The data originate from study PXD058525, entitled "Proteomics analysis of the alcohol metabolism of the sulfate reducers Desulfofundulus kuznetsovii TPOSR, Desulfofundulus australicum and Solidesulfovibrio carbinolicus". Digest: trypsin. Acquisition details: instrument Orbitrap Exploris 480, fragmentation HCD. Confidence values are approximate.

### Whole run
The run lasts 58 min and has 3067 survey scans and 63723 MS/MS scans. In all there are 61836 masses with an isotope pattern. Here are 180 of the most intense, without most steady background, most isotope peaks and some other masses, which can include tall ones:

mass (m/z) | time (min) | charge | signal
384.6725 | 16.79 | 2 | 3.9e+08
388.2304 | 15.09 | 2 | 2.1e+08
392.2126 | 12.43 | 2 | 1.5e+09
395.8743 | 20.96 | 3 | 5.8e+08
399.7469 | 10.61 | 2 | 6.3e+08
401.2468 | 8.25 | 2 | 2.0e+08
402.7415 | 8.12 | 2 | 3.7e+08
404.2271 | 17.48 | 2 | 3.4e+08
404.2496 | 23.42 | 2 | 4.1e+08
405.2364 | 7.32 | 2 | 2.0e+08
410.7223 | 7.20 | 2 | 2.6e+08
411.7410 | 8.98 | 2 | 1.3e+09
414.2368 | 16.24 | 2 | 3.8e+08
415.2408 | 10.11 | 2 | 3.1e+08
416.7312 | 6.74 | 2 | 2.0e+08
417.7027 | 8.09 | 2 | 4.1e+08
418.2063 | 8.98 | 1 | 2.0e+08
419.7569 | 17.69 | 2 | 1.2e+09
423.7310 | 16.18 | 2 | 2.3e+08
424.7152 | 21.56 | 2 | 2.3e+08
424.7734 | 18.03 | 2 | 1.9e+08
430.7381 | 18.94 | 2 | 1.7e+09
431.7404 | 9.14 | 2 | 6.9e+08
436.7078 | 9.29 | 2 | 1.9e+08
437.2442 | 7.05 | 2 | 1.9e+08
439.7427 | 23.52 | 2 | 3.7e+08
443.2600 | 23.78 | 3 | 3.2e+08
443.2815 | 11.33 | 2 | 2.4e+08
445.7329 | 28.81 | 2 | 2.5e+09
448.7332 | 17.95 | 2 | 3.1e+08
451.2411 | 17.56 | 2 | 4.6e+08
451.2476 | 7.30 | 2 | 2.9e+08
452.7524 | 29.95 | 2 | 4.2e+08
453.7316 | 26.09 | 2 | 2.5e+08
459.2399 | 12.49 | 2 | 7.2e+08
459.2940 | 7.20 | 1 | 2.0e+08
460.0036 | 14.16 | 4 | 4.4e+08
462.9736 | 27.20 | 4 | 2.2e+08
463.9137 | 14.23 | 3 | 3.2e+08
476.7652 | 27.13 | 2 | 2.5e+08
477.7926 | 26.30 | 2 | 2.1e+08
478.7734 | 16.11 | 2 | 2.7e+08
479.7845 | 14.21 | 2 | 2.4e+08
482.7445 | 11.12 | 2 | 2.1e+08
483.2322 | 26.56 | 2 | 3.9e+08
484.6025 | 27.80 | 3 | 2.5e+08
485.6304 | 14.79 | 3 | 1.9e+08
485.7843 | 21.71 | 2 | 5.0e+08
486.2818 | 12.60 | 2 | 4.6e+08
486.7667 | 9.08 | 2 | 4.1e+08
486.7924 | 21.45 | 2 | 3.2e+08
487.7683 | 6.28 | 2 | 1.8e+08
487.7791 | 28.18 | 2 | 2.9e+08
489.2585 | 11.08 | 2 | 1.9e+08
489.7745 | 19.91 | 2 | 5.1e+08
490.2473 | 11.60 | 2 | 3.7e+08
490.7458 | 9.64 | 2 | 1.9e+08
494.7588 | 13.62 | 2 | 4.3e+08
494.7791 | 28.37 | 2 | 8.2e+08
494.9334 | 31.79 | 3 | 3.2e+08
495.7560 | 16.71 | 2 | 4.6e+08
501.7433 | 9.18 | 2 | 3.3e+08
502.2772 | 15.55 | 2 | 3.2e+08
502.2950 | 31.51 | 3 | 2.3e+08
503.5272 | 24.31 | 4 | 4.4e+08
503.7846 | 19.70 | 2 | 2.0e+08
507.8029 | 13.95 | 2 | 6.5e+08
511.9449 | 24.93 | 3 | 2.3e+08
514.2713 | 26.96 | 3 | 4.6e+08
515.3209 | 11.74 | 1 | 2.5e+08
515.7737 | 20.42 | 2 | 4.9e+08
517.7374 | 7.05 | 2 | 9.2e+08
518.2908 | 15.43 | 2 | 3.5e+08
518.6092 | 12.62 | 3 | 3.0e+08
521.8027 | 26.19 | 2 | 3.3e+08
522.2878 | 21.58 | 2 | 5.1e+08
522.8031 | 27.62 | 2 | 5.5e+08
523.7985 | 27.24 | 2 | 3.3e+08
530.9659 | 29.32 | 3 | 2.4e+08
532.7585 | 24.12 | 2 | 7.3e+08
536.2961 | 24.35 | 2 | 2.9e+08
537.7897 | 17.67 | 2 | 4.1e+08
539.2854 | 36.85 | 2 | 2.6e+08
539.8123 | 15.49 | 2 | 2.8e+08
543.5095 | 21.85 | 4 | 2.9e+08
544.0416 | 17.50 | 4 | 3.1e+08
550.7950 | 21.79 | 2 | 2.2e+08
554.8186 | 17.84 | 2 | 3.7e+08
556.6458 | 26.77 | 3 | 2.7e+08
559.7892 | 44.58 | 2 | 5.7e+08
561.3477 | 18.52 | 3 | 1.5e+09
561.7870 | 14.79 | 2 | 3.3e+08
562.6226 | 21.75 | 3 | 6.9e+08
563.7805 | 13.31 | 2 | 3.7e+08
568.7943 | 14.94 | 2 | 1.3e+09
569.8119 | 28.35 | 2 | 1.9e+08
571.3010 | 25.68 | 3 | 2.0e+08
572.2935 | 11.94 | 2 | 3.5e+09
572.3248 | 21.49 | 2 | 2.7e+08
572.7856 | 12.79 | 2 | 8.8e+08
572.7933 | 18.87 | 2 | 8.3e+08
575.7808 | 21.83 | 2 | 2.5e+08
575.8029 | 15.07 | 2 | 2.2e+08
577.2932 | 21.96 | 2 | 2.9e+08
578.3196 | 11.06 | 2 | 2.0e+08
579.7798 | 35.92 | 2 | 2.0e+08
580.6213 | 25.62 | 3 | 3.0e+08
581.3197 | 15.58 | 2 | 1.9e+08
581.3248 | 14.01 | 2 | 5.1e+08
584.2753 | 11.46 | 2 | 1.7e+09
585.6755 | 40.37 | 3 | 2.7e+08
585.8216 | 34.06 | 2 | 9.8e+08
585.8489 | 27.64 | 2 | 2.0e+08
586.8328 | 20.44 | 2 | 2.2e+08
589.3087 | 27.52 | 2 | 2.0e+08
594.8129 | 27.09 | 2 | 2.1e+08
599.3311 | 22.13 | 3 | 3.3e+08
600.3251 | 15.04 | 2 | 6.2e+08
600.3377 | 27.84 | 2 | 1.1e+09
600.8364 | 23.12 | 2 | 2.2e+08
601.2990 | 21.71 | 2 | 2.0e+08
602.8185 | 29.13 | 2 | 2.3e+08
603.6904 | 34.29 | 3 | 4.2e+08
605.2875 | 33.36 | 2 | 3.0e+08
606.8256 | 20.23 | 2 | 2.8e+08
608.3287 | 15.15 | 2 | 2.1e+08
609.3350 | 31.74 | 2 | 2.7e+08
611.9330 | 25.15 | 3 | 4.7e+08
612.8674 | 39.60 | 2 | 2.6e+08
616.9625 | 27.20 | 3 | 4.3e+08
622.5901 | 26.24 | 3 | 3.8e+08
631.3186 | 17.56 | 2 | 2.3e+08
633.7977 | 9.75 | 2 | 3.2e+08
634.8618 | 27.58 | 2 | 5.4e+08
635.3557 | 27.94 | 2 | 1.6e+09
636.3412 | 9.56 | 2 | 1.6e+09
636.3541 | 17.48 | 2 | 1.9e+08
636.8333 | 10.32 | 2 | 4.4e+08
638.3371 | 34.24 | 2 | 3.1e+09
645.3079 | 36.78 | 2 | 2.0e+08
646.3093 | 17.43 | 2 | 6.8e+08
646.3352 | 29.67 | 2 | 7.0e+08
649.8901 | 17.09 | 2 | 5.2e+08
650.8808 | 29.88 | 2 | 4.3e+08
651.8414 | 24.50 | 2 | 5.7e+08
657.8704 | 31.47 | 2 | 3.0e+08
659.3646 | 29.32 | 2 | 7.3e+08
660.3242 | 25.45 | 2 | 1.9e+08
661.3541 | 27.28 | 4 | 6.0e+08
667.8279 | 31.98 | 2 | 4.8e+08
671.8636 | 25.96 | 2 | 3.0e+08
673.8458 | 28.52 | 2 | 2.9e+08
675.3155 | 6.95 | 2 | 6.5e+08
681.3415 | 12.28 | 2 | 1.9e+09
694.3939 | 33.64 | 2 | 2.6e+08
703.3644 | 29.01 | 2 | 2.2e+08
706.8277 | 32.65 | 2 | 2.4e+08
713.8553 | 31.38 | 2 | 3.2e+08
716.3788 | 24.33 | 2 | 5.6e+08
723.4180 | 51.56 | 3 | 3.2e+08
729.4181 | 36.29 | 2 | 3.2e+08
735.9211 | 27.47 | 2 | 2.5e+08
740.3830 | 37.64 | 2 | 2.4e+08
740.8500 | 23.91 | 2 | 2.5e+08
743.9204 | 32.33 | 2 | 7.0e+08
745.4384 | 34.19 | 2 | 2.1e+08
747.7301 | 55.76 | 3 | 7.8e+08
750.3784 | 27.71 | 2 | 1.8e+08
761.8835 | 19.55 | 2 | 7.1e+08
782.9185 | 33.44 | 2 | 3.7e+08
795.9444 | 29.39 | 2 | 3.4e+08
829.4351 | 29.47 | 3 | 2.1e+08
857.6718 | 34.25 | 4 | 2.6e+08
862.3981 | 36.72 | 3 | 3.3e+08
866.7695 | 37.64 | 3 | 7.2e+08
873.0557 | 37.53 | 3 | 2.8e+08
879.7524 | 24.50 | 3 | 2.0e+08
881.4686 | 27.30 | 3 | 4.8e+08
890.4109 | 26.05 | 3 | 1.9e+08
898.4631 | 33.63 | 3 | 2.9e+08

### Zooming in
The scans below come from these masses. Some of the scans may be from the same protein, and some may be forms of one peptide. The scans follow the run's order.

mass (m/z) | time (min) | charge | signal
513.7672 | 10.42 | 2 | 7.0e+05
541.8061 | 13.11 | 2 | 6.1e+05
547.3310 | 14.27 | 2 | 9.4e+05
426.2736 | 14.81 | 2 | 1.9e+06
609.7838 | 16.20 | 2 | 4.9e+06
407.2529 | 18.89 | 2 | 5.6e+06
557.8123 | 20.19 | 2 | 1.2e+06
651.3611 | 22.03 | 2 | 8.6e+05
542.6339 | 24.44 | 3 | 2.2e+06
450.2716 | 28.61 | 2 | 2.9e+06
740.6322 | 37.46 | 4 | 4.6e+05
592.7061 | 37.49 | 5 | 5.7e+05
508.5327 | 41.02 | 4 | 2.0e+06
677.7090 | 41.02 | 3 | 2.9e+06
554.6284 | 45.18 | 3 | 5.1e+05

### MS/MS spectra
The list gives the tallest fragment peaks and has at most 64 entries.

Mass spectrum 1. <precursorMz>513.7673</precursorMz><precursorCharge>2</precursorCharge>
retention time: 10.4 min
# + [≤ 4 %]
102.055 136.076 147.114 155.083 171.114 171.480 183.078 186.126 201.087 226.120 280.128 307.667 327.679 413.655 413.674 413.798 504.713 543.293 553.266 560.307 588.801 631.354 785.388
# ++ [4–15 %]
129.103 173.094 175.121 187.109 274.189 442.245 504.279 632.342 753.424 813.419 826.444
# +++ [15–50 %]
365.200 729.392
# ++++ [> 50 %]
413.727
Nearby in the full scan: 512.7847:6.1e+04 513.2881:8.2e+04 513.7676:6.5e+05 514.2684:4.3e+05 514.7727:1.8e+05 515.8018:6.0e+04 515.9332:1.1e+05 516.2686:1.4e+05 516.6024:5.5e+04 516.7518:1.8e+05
Rank 1: EAPPQTEVR - firm, 99%
Assigned peaks: y1 at 175.121 | y2 at 274.189 | y4 at 504.279 | y5 at 632.342 | y6 at 729.392 | y6^2 at 365.200 | y7 at 826.444 | y7^2 at 413.727 | b2 at 201.087 | y5-H2O^2 at 307.667 | b2-H2O at 183.078 | b3-H2O at 280.128 | a1 at 102.055 | a2 at 173.094 | int PQ at 226.120 | int PPQTE at 553.266

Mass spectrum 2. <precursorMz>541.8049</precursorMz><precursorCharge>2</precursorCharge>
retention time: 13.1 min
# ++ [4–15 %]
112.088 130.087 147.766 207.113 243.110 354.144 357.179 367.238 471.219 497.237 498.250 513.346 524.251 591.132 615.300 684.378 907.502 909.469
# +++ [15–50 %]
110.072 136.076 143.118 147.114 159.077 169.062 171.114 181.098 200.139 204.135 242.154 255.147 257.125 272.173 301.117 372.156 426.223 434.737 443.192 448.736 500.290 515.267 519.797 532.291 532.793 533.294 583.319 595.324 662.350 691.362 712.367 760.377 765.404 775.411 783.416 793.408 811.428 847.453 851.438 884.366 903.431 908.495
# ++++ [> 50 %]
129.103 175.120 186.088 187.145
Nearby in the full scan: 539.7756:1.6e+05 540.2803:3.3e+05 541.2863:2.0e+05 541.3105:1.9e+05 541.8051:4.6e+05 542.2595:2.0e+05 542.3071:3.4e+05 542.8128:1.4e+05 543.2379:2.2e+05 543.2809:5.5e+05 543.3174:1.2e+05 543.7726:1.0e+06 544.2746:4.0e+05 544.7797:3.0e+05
Rank 1: TLPRDEVPR - firm, 99%
Assigned peaks: y1 at 175.120 | y2 at 272.173 | y4 at 500.290 | y5 at 615.300 | y7^2 at 434.737 | b5 at 583.319 | b6 at 712.367 | b7 at 811.428 | b8 at 908.495 | y2-NH3 at 255.147 | y7-NH3 at 851.438 | y7-NH3^2 at 426.223 | b7-H2O at 793.408 | a2 at 187.145 | precursor-H2O^2 at 532.793 | precursor-NH3^2 at 533.294 | immonium R-NH3 at 112.088

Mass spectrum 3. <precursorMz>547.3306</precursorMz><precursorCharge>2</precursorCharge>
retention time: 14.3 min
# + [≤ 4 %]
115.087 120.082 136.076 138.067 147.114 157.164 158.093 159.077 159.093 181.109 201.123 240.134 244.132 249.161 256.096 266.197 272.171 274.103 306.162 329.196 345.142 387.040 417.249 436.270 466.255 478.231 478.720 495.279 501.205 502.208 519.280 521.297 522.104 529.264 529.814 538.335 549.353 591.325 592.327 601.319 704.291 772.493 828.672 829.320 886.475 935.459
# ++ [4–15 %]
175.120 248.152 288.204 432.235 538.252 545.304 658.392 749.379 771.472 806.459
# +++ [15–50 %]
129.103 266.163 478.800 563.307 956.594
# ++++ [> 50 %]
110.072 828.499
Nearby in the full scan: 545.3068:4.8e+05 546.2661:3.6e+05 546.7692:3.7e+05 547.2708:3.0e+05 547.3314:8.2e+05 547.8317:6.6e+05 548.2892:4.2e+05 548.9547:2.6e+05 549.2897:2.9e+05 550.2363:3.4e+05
Rank 1: HKGLIQEIR - firm, 99%
Assigned peaks: y1 at 175.120 | y2 at 288.204 | y3 at 417.249 | y4 at 545.304 | y5 at 658.392 | y6 at 771.472 | y7 at 828.499 | y8 at 956.594 | y8^2 at 478.800 | b2 at 266.163 | b4 at 436.270 | b5 at 549.353 | b7 at 806.459 | y1-NH3 at 158.093 | b2-H2O at 248.152 | immonium H at 110.072

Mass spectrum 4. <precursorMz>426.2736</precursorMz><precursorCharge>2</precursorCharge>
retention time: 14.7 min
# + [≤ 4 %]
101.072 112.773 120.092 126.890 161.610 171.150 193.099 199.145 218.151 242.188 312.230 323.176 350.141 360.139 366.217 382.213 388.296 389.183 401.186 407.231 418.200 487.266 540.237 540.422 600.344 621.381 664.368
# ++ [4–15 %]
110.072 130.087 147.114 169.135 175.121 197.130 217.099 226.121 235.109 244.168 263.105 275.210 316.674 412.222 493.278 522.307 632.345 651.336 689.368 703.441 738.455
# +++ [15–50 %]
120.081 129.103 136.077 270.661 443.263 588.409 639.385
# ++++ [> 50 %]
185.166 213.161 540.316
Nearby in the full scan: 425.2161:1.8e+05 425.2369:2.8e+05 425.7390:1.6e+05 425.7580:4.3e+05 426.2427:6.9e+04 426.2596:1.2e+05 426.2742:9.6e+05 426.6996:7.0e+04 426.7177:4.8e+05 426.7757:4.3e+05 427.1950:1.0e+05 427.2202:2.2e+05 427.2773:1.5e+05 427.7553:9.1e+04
Rank 1: LVVPPQAK - firm, 99%
Assigned peaks: y1 at 147.114 | y2 at 218.151 | y4 at 443.263 | y5 at 540.316 | y5^2 at 270.661 | y6 at 639.385 | y7 at 738.455 | b2 at 213.161 | b3 at 312.230 | y1-H2O at 129.103 | y1-NH3 at 130.087 | a2 at 185.166 | int VP-CO at 169.135 | int VV-CO at 171.150 | int VP at 197.130 | int VV at 199.145 | int PQ at 226.121 | immonium Q at 101.072

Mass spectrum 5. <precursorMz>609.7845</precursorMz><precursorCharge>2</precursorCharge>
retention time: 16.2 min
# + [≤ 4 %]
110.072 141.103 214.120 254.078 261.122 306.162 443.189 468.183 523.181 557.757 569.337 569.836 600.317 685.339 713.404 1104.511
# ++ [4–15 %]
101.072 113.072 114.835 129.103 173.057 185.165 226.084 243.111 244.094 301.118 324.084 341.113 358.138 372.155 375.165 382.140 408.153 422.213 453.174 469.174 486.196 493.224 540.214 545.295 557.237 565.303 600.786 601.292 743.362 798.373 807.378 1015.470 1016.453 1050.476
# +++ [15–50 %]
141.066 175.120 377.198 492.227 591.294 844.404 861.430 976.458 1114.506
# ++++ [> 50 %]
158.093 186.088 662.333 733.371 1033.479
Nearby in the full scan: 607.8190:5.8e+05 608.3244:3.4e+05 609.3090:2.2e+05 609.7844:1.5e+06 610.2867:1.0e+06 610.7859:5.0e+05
Rank 1: NAGDQAAVDAMR - firm, 99%
Assigned peaks: y1 at 175.120 | y2 at 306.162 | y3 at 377.198 | y4 at 492.227 | y5 at 591.294 | y6 at 662.333 | y7 at 733.371 | y8 at 861.430 | y9 at 976.458 | y10 at 1033.479 | y11 at 1104.511 | b2 at 186.088 | b3 at 243.111 | b4 at 358.138 | b5 at 486.196 | b6 at 557.237 | y8-NH3 at 844.404 | y8-H2O^2 at 422.213 | y10-H2O at 1015.470 | y10-NH3 at 1016.453 | b3-NH3 at 226.084 | b4-NH3 at 341.113 | b5-H2O at 468.183 | b5-NH3 at 469.174 | a2 at 158.093 | int GD at 173.057 | int DQ at 244.094 | int GDQ at 301.118 | int AGDQ at 372.155 | immonium Q at 101.072

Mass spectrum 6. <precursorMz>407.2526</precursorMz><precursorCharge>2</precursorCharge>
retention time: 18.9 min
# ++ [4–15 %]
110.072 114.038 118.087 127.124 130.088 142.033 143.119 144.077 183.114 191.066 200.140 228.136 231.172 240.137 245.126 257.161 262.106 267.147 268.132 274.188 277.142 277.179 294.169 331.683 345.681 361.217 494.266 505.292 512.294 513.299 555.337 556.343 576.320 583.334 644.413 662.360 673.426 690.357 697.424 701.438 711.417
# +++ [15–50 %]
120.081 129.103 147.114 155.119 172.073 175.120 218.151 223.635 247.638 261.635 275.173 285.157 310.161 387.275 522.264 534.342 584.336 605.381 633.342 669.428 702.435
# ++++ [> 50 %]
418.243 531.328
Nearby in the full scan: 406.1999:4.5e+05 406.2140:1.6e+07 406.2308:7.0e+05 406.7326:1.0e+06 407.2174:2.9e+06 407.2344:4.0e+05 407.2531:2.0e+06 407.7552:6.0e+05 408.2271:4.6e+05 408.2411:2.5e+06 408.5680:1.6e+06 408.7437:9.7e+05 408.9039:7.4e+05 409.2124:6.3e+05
Rank 1: none found

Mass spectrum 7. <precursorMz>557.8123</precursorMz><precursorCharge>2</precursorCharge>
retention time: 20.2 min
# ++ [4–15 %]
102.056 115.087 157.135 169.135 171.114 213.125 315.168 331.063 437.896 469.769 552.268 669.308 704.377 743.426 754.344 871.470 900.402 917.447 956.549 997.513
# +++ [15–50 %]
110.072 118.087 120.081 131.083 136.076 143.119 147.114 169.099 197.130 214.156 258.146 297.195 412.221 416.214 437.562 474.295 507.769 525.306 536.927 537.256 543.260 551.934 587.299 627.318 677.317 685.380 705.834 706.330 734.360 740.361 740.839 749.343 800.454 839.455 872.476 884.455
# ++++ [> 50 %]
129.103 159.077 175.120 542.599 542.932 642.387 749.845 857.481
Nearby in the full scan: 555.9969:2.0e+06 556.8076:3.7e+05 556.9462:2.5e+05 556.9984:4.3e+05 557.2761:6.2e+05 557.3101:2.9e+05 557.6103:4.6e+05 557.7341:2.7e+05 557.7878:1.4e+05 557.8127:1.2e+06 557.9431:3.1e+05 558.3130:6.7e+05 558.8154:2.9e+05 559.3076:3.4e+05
Rank 1: unknown

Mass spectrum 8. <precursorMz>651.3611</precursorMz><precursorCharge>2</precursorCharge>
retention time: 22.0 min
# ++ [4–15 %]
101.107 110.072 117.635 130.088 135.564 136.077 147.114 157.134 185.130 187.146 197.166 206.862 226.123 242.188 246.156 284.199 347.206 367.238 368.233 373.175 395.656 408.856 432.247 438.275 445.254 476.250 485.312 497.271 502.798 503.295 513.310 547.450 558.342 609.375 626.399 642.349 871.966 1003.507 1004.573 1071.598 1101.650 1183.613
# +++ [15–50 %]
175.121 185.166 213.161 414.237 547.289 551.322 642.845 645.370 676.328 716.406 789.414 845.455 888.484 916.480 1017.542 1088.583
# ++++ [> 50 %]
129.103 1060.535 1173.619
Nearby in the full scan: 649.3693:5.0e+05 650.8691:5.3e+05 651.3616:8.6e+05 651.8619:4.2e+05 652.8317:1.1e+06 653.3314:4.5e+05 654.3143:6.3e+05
Rank 1: KLGDVLEAETAR - firm, 99%
Assigned peaks: y1 at 175.121 | y2 at 246.156 | y3 at 347.206 | y4 at 476.250 | y5 at 547.289 | y6 at 676.328 | y7 at 789.414 | y8 at 888.484 | y9 at 1003.507 | y10 at 1060.535 | y11 at 1173.619 | b2 at 242.188 | b4 at 414.237 | b5 at 513.310 | b6 at 626.399 | a1 at 101.107 | a5 at 485.312 | precursor-H2O^2 at 642.349 | precursor-NH3^2 at 642.845 | int AETA at 373.175

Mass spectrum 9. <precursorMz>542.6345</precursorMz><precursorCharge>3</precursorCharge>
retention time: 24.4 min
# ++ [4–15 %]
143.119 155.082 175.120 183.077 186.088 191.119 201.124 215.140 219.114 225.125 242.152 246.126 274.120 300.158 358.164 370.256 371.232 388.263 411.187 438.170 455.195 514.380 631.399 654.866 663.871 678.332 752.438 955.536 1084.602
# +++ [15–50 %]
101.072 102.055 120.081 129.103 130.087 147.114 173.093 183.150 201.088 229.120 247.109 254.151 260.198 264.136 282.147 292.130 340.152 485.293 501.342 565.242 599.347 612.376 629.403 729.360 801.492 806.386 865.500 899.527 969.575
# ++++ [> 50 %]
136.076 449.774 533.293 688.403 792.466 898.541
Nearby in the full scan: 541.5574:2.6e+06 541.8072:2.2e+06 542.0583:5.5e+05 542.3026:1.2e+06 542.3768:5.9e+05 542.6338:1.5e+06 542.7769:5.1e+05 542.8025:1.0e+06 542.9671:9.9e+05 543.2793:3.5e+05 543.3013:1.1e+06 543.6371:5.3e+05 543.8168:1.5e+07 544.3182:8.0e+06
Rank 1: EAVELDAPIGENLKK - firm, 99%
Assigned peaks: y1 at 147.114 | y6 at 688.403 | y7 at 801.492 | y8 at 898.541 | y8^2 at 449.774 | y9 at 969.575 | y9^2 at 485.293 | y10 at 1084.602 | y11^2 at 599.347 | y12^2 at 663.871 | b2 at 201.088 | b3 at 300.158 | y1-H2O at 129.103 | y1-NH3 at 130.087 | y12-H2O^2 at 654.866 | b2-H2O at 183.077 | b3-H2O at 282.147 | b4-H2O at 411.187 | a1 at 102.055 | a2 at 173.093 | int ELD-H2O at 340.152 | int ELD at 358.164
Likely co-fragmented peptide: QYYQIQIK (2+), giving y2 at 260.198 | b2 at 292.130 | b3 at 455.195 | y4 at 501.342 | y5 at 629.403 | y6 at 792.466 | y7 at 955.536

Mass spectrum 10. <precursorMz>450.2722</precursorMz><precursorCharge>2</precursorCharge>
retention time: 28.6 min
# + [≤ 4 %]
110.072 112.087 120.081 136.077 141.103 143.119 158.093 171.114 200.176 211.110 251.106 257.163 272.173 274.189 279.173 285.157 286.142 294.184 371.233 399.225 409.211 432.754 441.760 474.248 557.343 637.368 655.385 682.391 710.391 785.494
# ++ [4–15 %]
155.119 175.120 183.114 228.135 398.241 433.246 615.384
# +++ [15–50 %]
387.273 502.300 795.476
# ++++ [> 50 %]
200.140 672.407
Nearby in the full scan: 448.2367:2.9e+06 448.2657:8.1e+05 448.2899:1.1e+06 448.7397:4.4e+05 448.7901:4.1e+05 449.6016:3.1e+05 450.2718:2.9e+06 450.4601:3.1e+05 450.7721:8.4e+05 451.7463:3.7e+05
Rank 1: NLGLDLVR - firm, 99%
Assigned peaks: y1 at 175.120 | y2 at 274.189 | y3 at 387.273 | y4 at 502.300 | y5 at 615.384 | y6 at 672.407 | y7 at 785.494 | b2 at 228.135 | b3 at 285.157 | b4 at 398.241 | y1-NH3 at 158.093 | y6-NH3 at 655.385 | b2-NH3 at 211.110 | a2 at 200.140 | a3 at 257.163 | precursor-NH3^2 at 441.760 | int LG-CO at 143.119 | int LG at 171.114 | int GLD at 286.142 | int LGLD at 399.225 | immonium R-NH3 at 112.087

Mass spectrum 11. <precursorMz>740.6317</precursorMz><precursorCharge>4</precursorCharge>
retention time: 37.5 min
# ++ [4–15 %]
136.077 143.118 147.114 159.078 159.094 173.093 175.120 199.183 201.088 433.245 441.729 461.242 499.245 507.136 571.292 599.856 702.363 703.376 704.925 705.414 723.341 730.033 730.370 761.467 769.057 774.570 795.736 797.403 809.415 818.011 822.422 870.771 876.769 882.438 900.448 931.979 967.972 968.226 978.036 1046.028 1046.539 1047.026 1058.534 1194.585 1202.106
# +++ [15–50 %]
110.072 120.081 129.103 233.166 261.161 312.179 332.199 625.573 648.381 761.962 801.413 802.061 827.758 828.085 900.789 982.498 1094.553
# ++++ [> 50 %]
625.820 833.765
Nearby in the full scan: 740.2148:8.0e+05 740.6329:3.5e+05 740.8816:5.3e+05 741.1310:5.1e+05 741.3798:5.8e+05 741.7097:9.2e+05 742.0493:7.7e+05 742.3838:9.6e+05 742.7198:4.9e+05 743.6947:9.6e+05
Rank 1: FLAEPPAEGLAAWAGRLPDDALDRDHR - good, 90%
Assigned peaks: y1 at 175.120 | y2 at 312.179 | y7^2 at 441.729 | y8^2 at 499.245 | y17^2 at 967.972 | y19^3 at 702.363 | y21^3 at 769.057 | y22^3 at 801.413 | y23^3 at 833.765 | y24^3 at 876.769 | y25^3 at 900.448 | b2 at 261.161 | b3 at 332.199 | b4 at 461.242 | a2 at 233.166 | a4 at 433.245 | int AE-CO at 173.093 | int AE at 201.088 | immonium H at 110.072 | immonium F at 120.081 | immonium W at 159.094 | y25^3+i at 900.789

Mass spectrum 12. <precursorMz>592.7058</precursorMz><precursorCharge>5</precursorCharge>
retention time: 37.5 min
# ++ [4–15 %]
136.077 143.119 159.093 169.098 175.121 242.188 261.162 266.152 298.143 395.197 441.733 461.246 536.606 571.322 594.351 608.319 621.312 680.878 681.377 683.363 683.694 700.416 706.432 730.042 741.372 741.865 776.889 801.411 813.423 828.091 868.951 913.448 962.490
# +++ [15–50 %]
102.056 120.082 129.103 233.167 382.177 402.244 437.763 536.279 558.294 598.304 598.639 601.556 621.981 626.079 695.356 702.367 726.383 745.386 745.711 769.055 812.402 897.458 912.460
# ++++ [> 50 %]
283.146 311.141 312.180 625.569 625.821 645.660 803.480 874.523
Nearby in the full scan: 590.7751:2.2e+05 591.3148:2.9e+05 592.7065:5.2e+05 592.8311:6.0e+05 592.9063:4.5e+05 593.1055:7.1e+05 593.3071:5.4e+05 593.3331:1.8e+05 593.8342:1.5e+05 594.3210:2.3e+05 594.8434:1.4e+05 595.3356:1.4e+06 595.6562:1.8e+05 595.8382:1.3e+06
The same neutral mass as scan 11, in a different charge state and at about the same time. The peaks in common include that scan's b2, b4, y1, y2, y7^2, y19^3, y21^3 and y22^3.
Rank 1: FLAEPPAEGLAAWAGRLPDDALDRDHR - firm, 99%
Assigned peaks: y1 at 175.121 | y2 at 312.180 | y7^2 at 441.733 | y14^3 at 536.279 | y15^3 at 598.304 | y16^3 at 621.981 | y17^3 at 645.660 | y18^3 at 683.363 | y19^3 at 702.367 | y20^3 at 745.386 | y21^3 at 769.055 | y22^3 at 801.411 | b2 at 261.162 | b4 at 461.246 | b5 at 558.294 | b7 at 726.383 | b9 at 912.460 | y4-H2O^2 at 283.146 | a2 at 233.167 | int PPA at 266.152 | int AEP at 298.143 | int AEPP at 395.197 | immonium E at 102.056 | immonium F at 120.082 | immonium W at 159.093 | y15^3+i at 598.639 | y18^3+i at 683.694

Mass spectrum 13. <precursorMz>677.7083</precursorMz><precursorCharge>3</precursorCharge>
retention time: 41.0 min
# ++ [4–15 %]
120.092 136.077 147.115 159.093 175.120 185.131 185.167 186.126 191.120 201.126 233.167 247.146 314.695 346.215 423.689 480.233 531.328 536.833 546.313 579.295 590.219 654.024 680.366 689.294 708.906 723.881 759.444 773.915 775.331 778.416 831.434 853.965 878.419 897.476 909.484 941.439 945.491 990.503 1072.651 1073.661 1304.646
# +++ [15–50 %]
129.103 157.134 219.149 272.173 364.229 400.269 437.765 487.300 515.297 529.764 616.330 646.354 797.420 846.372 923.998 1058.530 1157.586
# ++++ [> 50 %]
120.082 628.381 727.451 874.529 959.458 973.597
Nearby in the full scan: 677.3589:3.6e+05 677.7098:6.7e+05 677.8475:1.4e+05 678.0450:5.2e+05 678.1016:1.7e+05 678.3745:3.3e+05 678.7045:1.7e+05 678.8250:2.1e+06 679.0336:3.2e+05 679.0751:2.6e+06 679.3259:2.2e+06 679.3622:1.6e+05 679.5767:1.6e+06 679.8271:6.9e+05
Rank 1: ALGKDMDDLVVFVLDKPR - firm, 99%
Assigned peaks: y1 at 175.120 | y2 at 272.173 | y3 at 400.269 | y4 at 515.297 | y5 at 628.381 | y5^2 at 314.695 | y6 at 727.451 | y6^2 at 364.229 | y7 at 874.529 | y7^2 at 437.765 | y8 at 973.597 | y8^2 at 487.300 | y9 at 1072.651 | y9^2 at 536.833 | y13^2 at 773.915 | y14^2 at 831.434 | y16^2 at 923.998 | y16^3 at 616.330 | y17^3 at 654.024 | b2 at 185.131 | b8 at 846.372 | b8^2 at 423.689 | b9 at 959.458 | b9^2 at 480.233 | b10 at 1058.530 | b10^2 at 529.764 | b11 at 1157.586 | b11^2 at 579.295 | b12 at 1304.646 | b9-H2O at 941.439 | a2 at 157.134 | int GK at 186.126 | int VF-CO at 219.149 | int VF at 247.146 | int VVF at 346.215 | immonium F at 120.082 | y9+i at 1073.661

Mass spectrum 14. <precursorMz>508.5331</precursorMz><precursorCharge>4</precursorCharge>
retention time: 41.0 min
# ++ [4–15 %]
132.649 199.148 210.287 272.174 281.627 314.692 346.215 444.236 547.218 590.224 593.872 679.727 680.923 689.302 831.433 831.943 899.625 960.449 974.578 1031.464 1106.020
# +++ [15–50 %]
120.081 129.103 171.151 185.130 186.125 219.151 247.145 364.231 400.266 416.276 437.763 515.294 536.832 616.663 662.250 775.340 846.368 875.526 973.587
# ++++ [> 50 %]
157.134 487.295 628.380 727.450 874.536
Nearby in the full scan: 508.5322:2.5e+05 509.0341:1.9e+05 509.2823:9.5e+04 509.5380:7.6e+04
Same neutral mass as scan 13, in a different charge state and at about the same time. The peaks in common include that scan's y5^2, y6, y6^2, y7^2, y8, y8^2, y9^2 and y14^2.
Rank 1: ALGKDMDDLVVFVLDKPR - firm, 99%
Assigned peaks: y2 at 272.174 | y3 at 400.266 | y4 at 515.294 | y5 at 628.380 | y5^2 at 314.692 | y6 at 727.450 | y6^2 at 364.231 | y7^2 at 437.763 | y8 at 973.587 | y8^2 at 487.295 | y9^2 at 536.832 | y14^2 at 831.433 | b2 at 185.130 | b8 at 846.368 | a2 at 157.134 | int GK at 186.125 | int VF-CO at 219.151 | int VF at 247.145 | int VVF at 346.215 | immonium F at 120.081

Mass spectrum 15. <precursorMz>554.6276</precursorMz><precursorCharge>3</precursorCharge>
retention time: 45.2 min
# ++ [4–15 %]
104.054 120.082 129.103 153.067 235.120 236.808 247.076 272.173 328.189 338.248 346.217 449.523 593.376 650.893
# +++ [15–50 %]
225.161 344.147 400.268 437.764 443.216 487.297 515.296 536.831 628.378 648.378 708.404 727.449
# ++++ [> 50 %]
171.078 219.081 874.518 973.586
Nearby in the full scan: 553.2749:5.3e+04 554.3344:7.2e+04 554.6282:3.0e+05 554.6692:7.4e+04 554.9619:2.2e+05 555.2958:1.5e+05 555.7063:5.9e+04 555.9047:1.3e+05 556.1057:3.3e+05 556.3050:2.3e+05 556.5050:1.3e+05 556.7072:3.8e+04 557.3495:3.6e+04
Against scan 13, the neutral mass is about 369.24 Da lighter. The peaks in common include scan 13's y4, y5, y6, y7, y7^2, y8, y8^2 and y9^2.
Rank 1: DMDDLVVFVLDKPR - firm, 99%
Assigned peaks: y2 at 272.173 | y3 at 400.268 | y4 at 515.296 | y5 at 628.378 | y6 at 727.449 | y7 at 874.518 | y7^2 at 437.764 | y8 at 973.586 | y8^2 at 487.297 | y9^2 at 536.831 | y10^2 at 593.376 | y11^2 at 650.893 | y12^2 at 708.404 | b2 at 247.076 | a2 at 219.081 | int DLV at 328.189 | int DDL at 344.147 | int DDLV at 443.216 | immonium M at 104.054 | immonium F at 120.082

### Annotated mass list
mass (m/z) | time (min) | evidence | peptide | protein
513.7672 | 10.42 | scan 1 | EAPPQTEVR | diguanylate cyclase (A0A4P6HFF3)
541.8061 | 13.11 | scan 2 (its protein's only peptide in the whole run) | TLPRDEVPR | GAK system XXXCH domain-containing protein (A0A4P6HHR6) (rests on one peptide)
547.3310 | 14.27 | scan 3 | HKGLIQEIR | glpX
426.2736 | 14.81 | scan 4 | LVVPPQAK | glpX
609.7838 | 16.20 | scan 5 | NAGDQAAVDAMR | glpX
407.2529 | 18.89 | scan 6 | no label | -
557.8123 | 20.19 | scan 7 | no label | -
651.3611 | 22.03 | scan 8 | KLGDVLEAETAR | diguanylate cyclase (A0A4P6HFF3)
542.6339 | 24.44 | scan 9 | EAVELDAPIGENLKK | glpX
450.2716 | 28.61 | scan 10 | NLGLDLVR | glpX
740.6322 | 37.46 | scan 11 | FLAEPPAEGLAAWAGRLPDDALDRDHR | diguanylate cyclase (A0A4P6HFF3)
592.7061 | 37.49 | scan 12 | FLAEPPAEGLAAWAGRLPDDALDRDHR | diguanylate cyclase (A0A4P6HFF3)
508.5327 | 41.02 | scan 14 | ALGKDMDDLVVFVLDKPR | glpX
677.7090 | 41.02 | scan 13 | ALGKDMDDLVVFVLDKPR | glpX
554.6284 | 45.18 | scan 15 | DMDDLVVFVLDKPR | glpX

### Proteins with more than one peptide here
- Scans 1, 8, 11 and 12: 3 peptides of diguanylate cyclase (C3Y92_00950, A0A4P6HFF3, Solidesulfovibrio carbinolicus). These scans cover residues 193-219, 282-293 and 426-434 of its 434 residues.
- Scans 3, 4, 5, 9, 10, 13, 14 and 15: 7 peptides of Fructose-1,6-bisphosphatase (glpX, A0A4P6HK95, Solidesulfovibrio carbinolicus). These scans cover residues 7-14, 33-44, 127-149 and 153-179 of its 327 residues.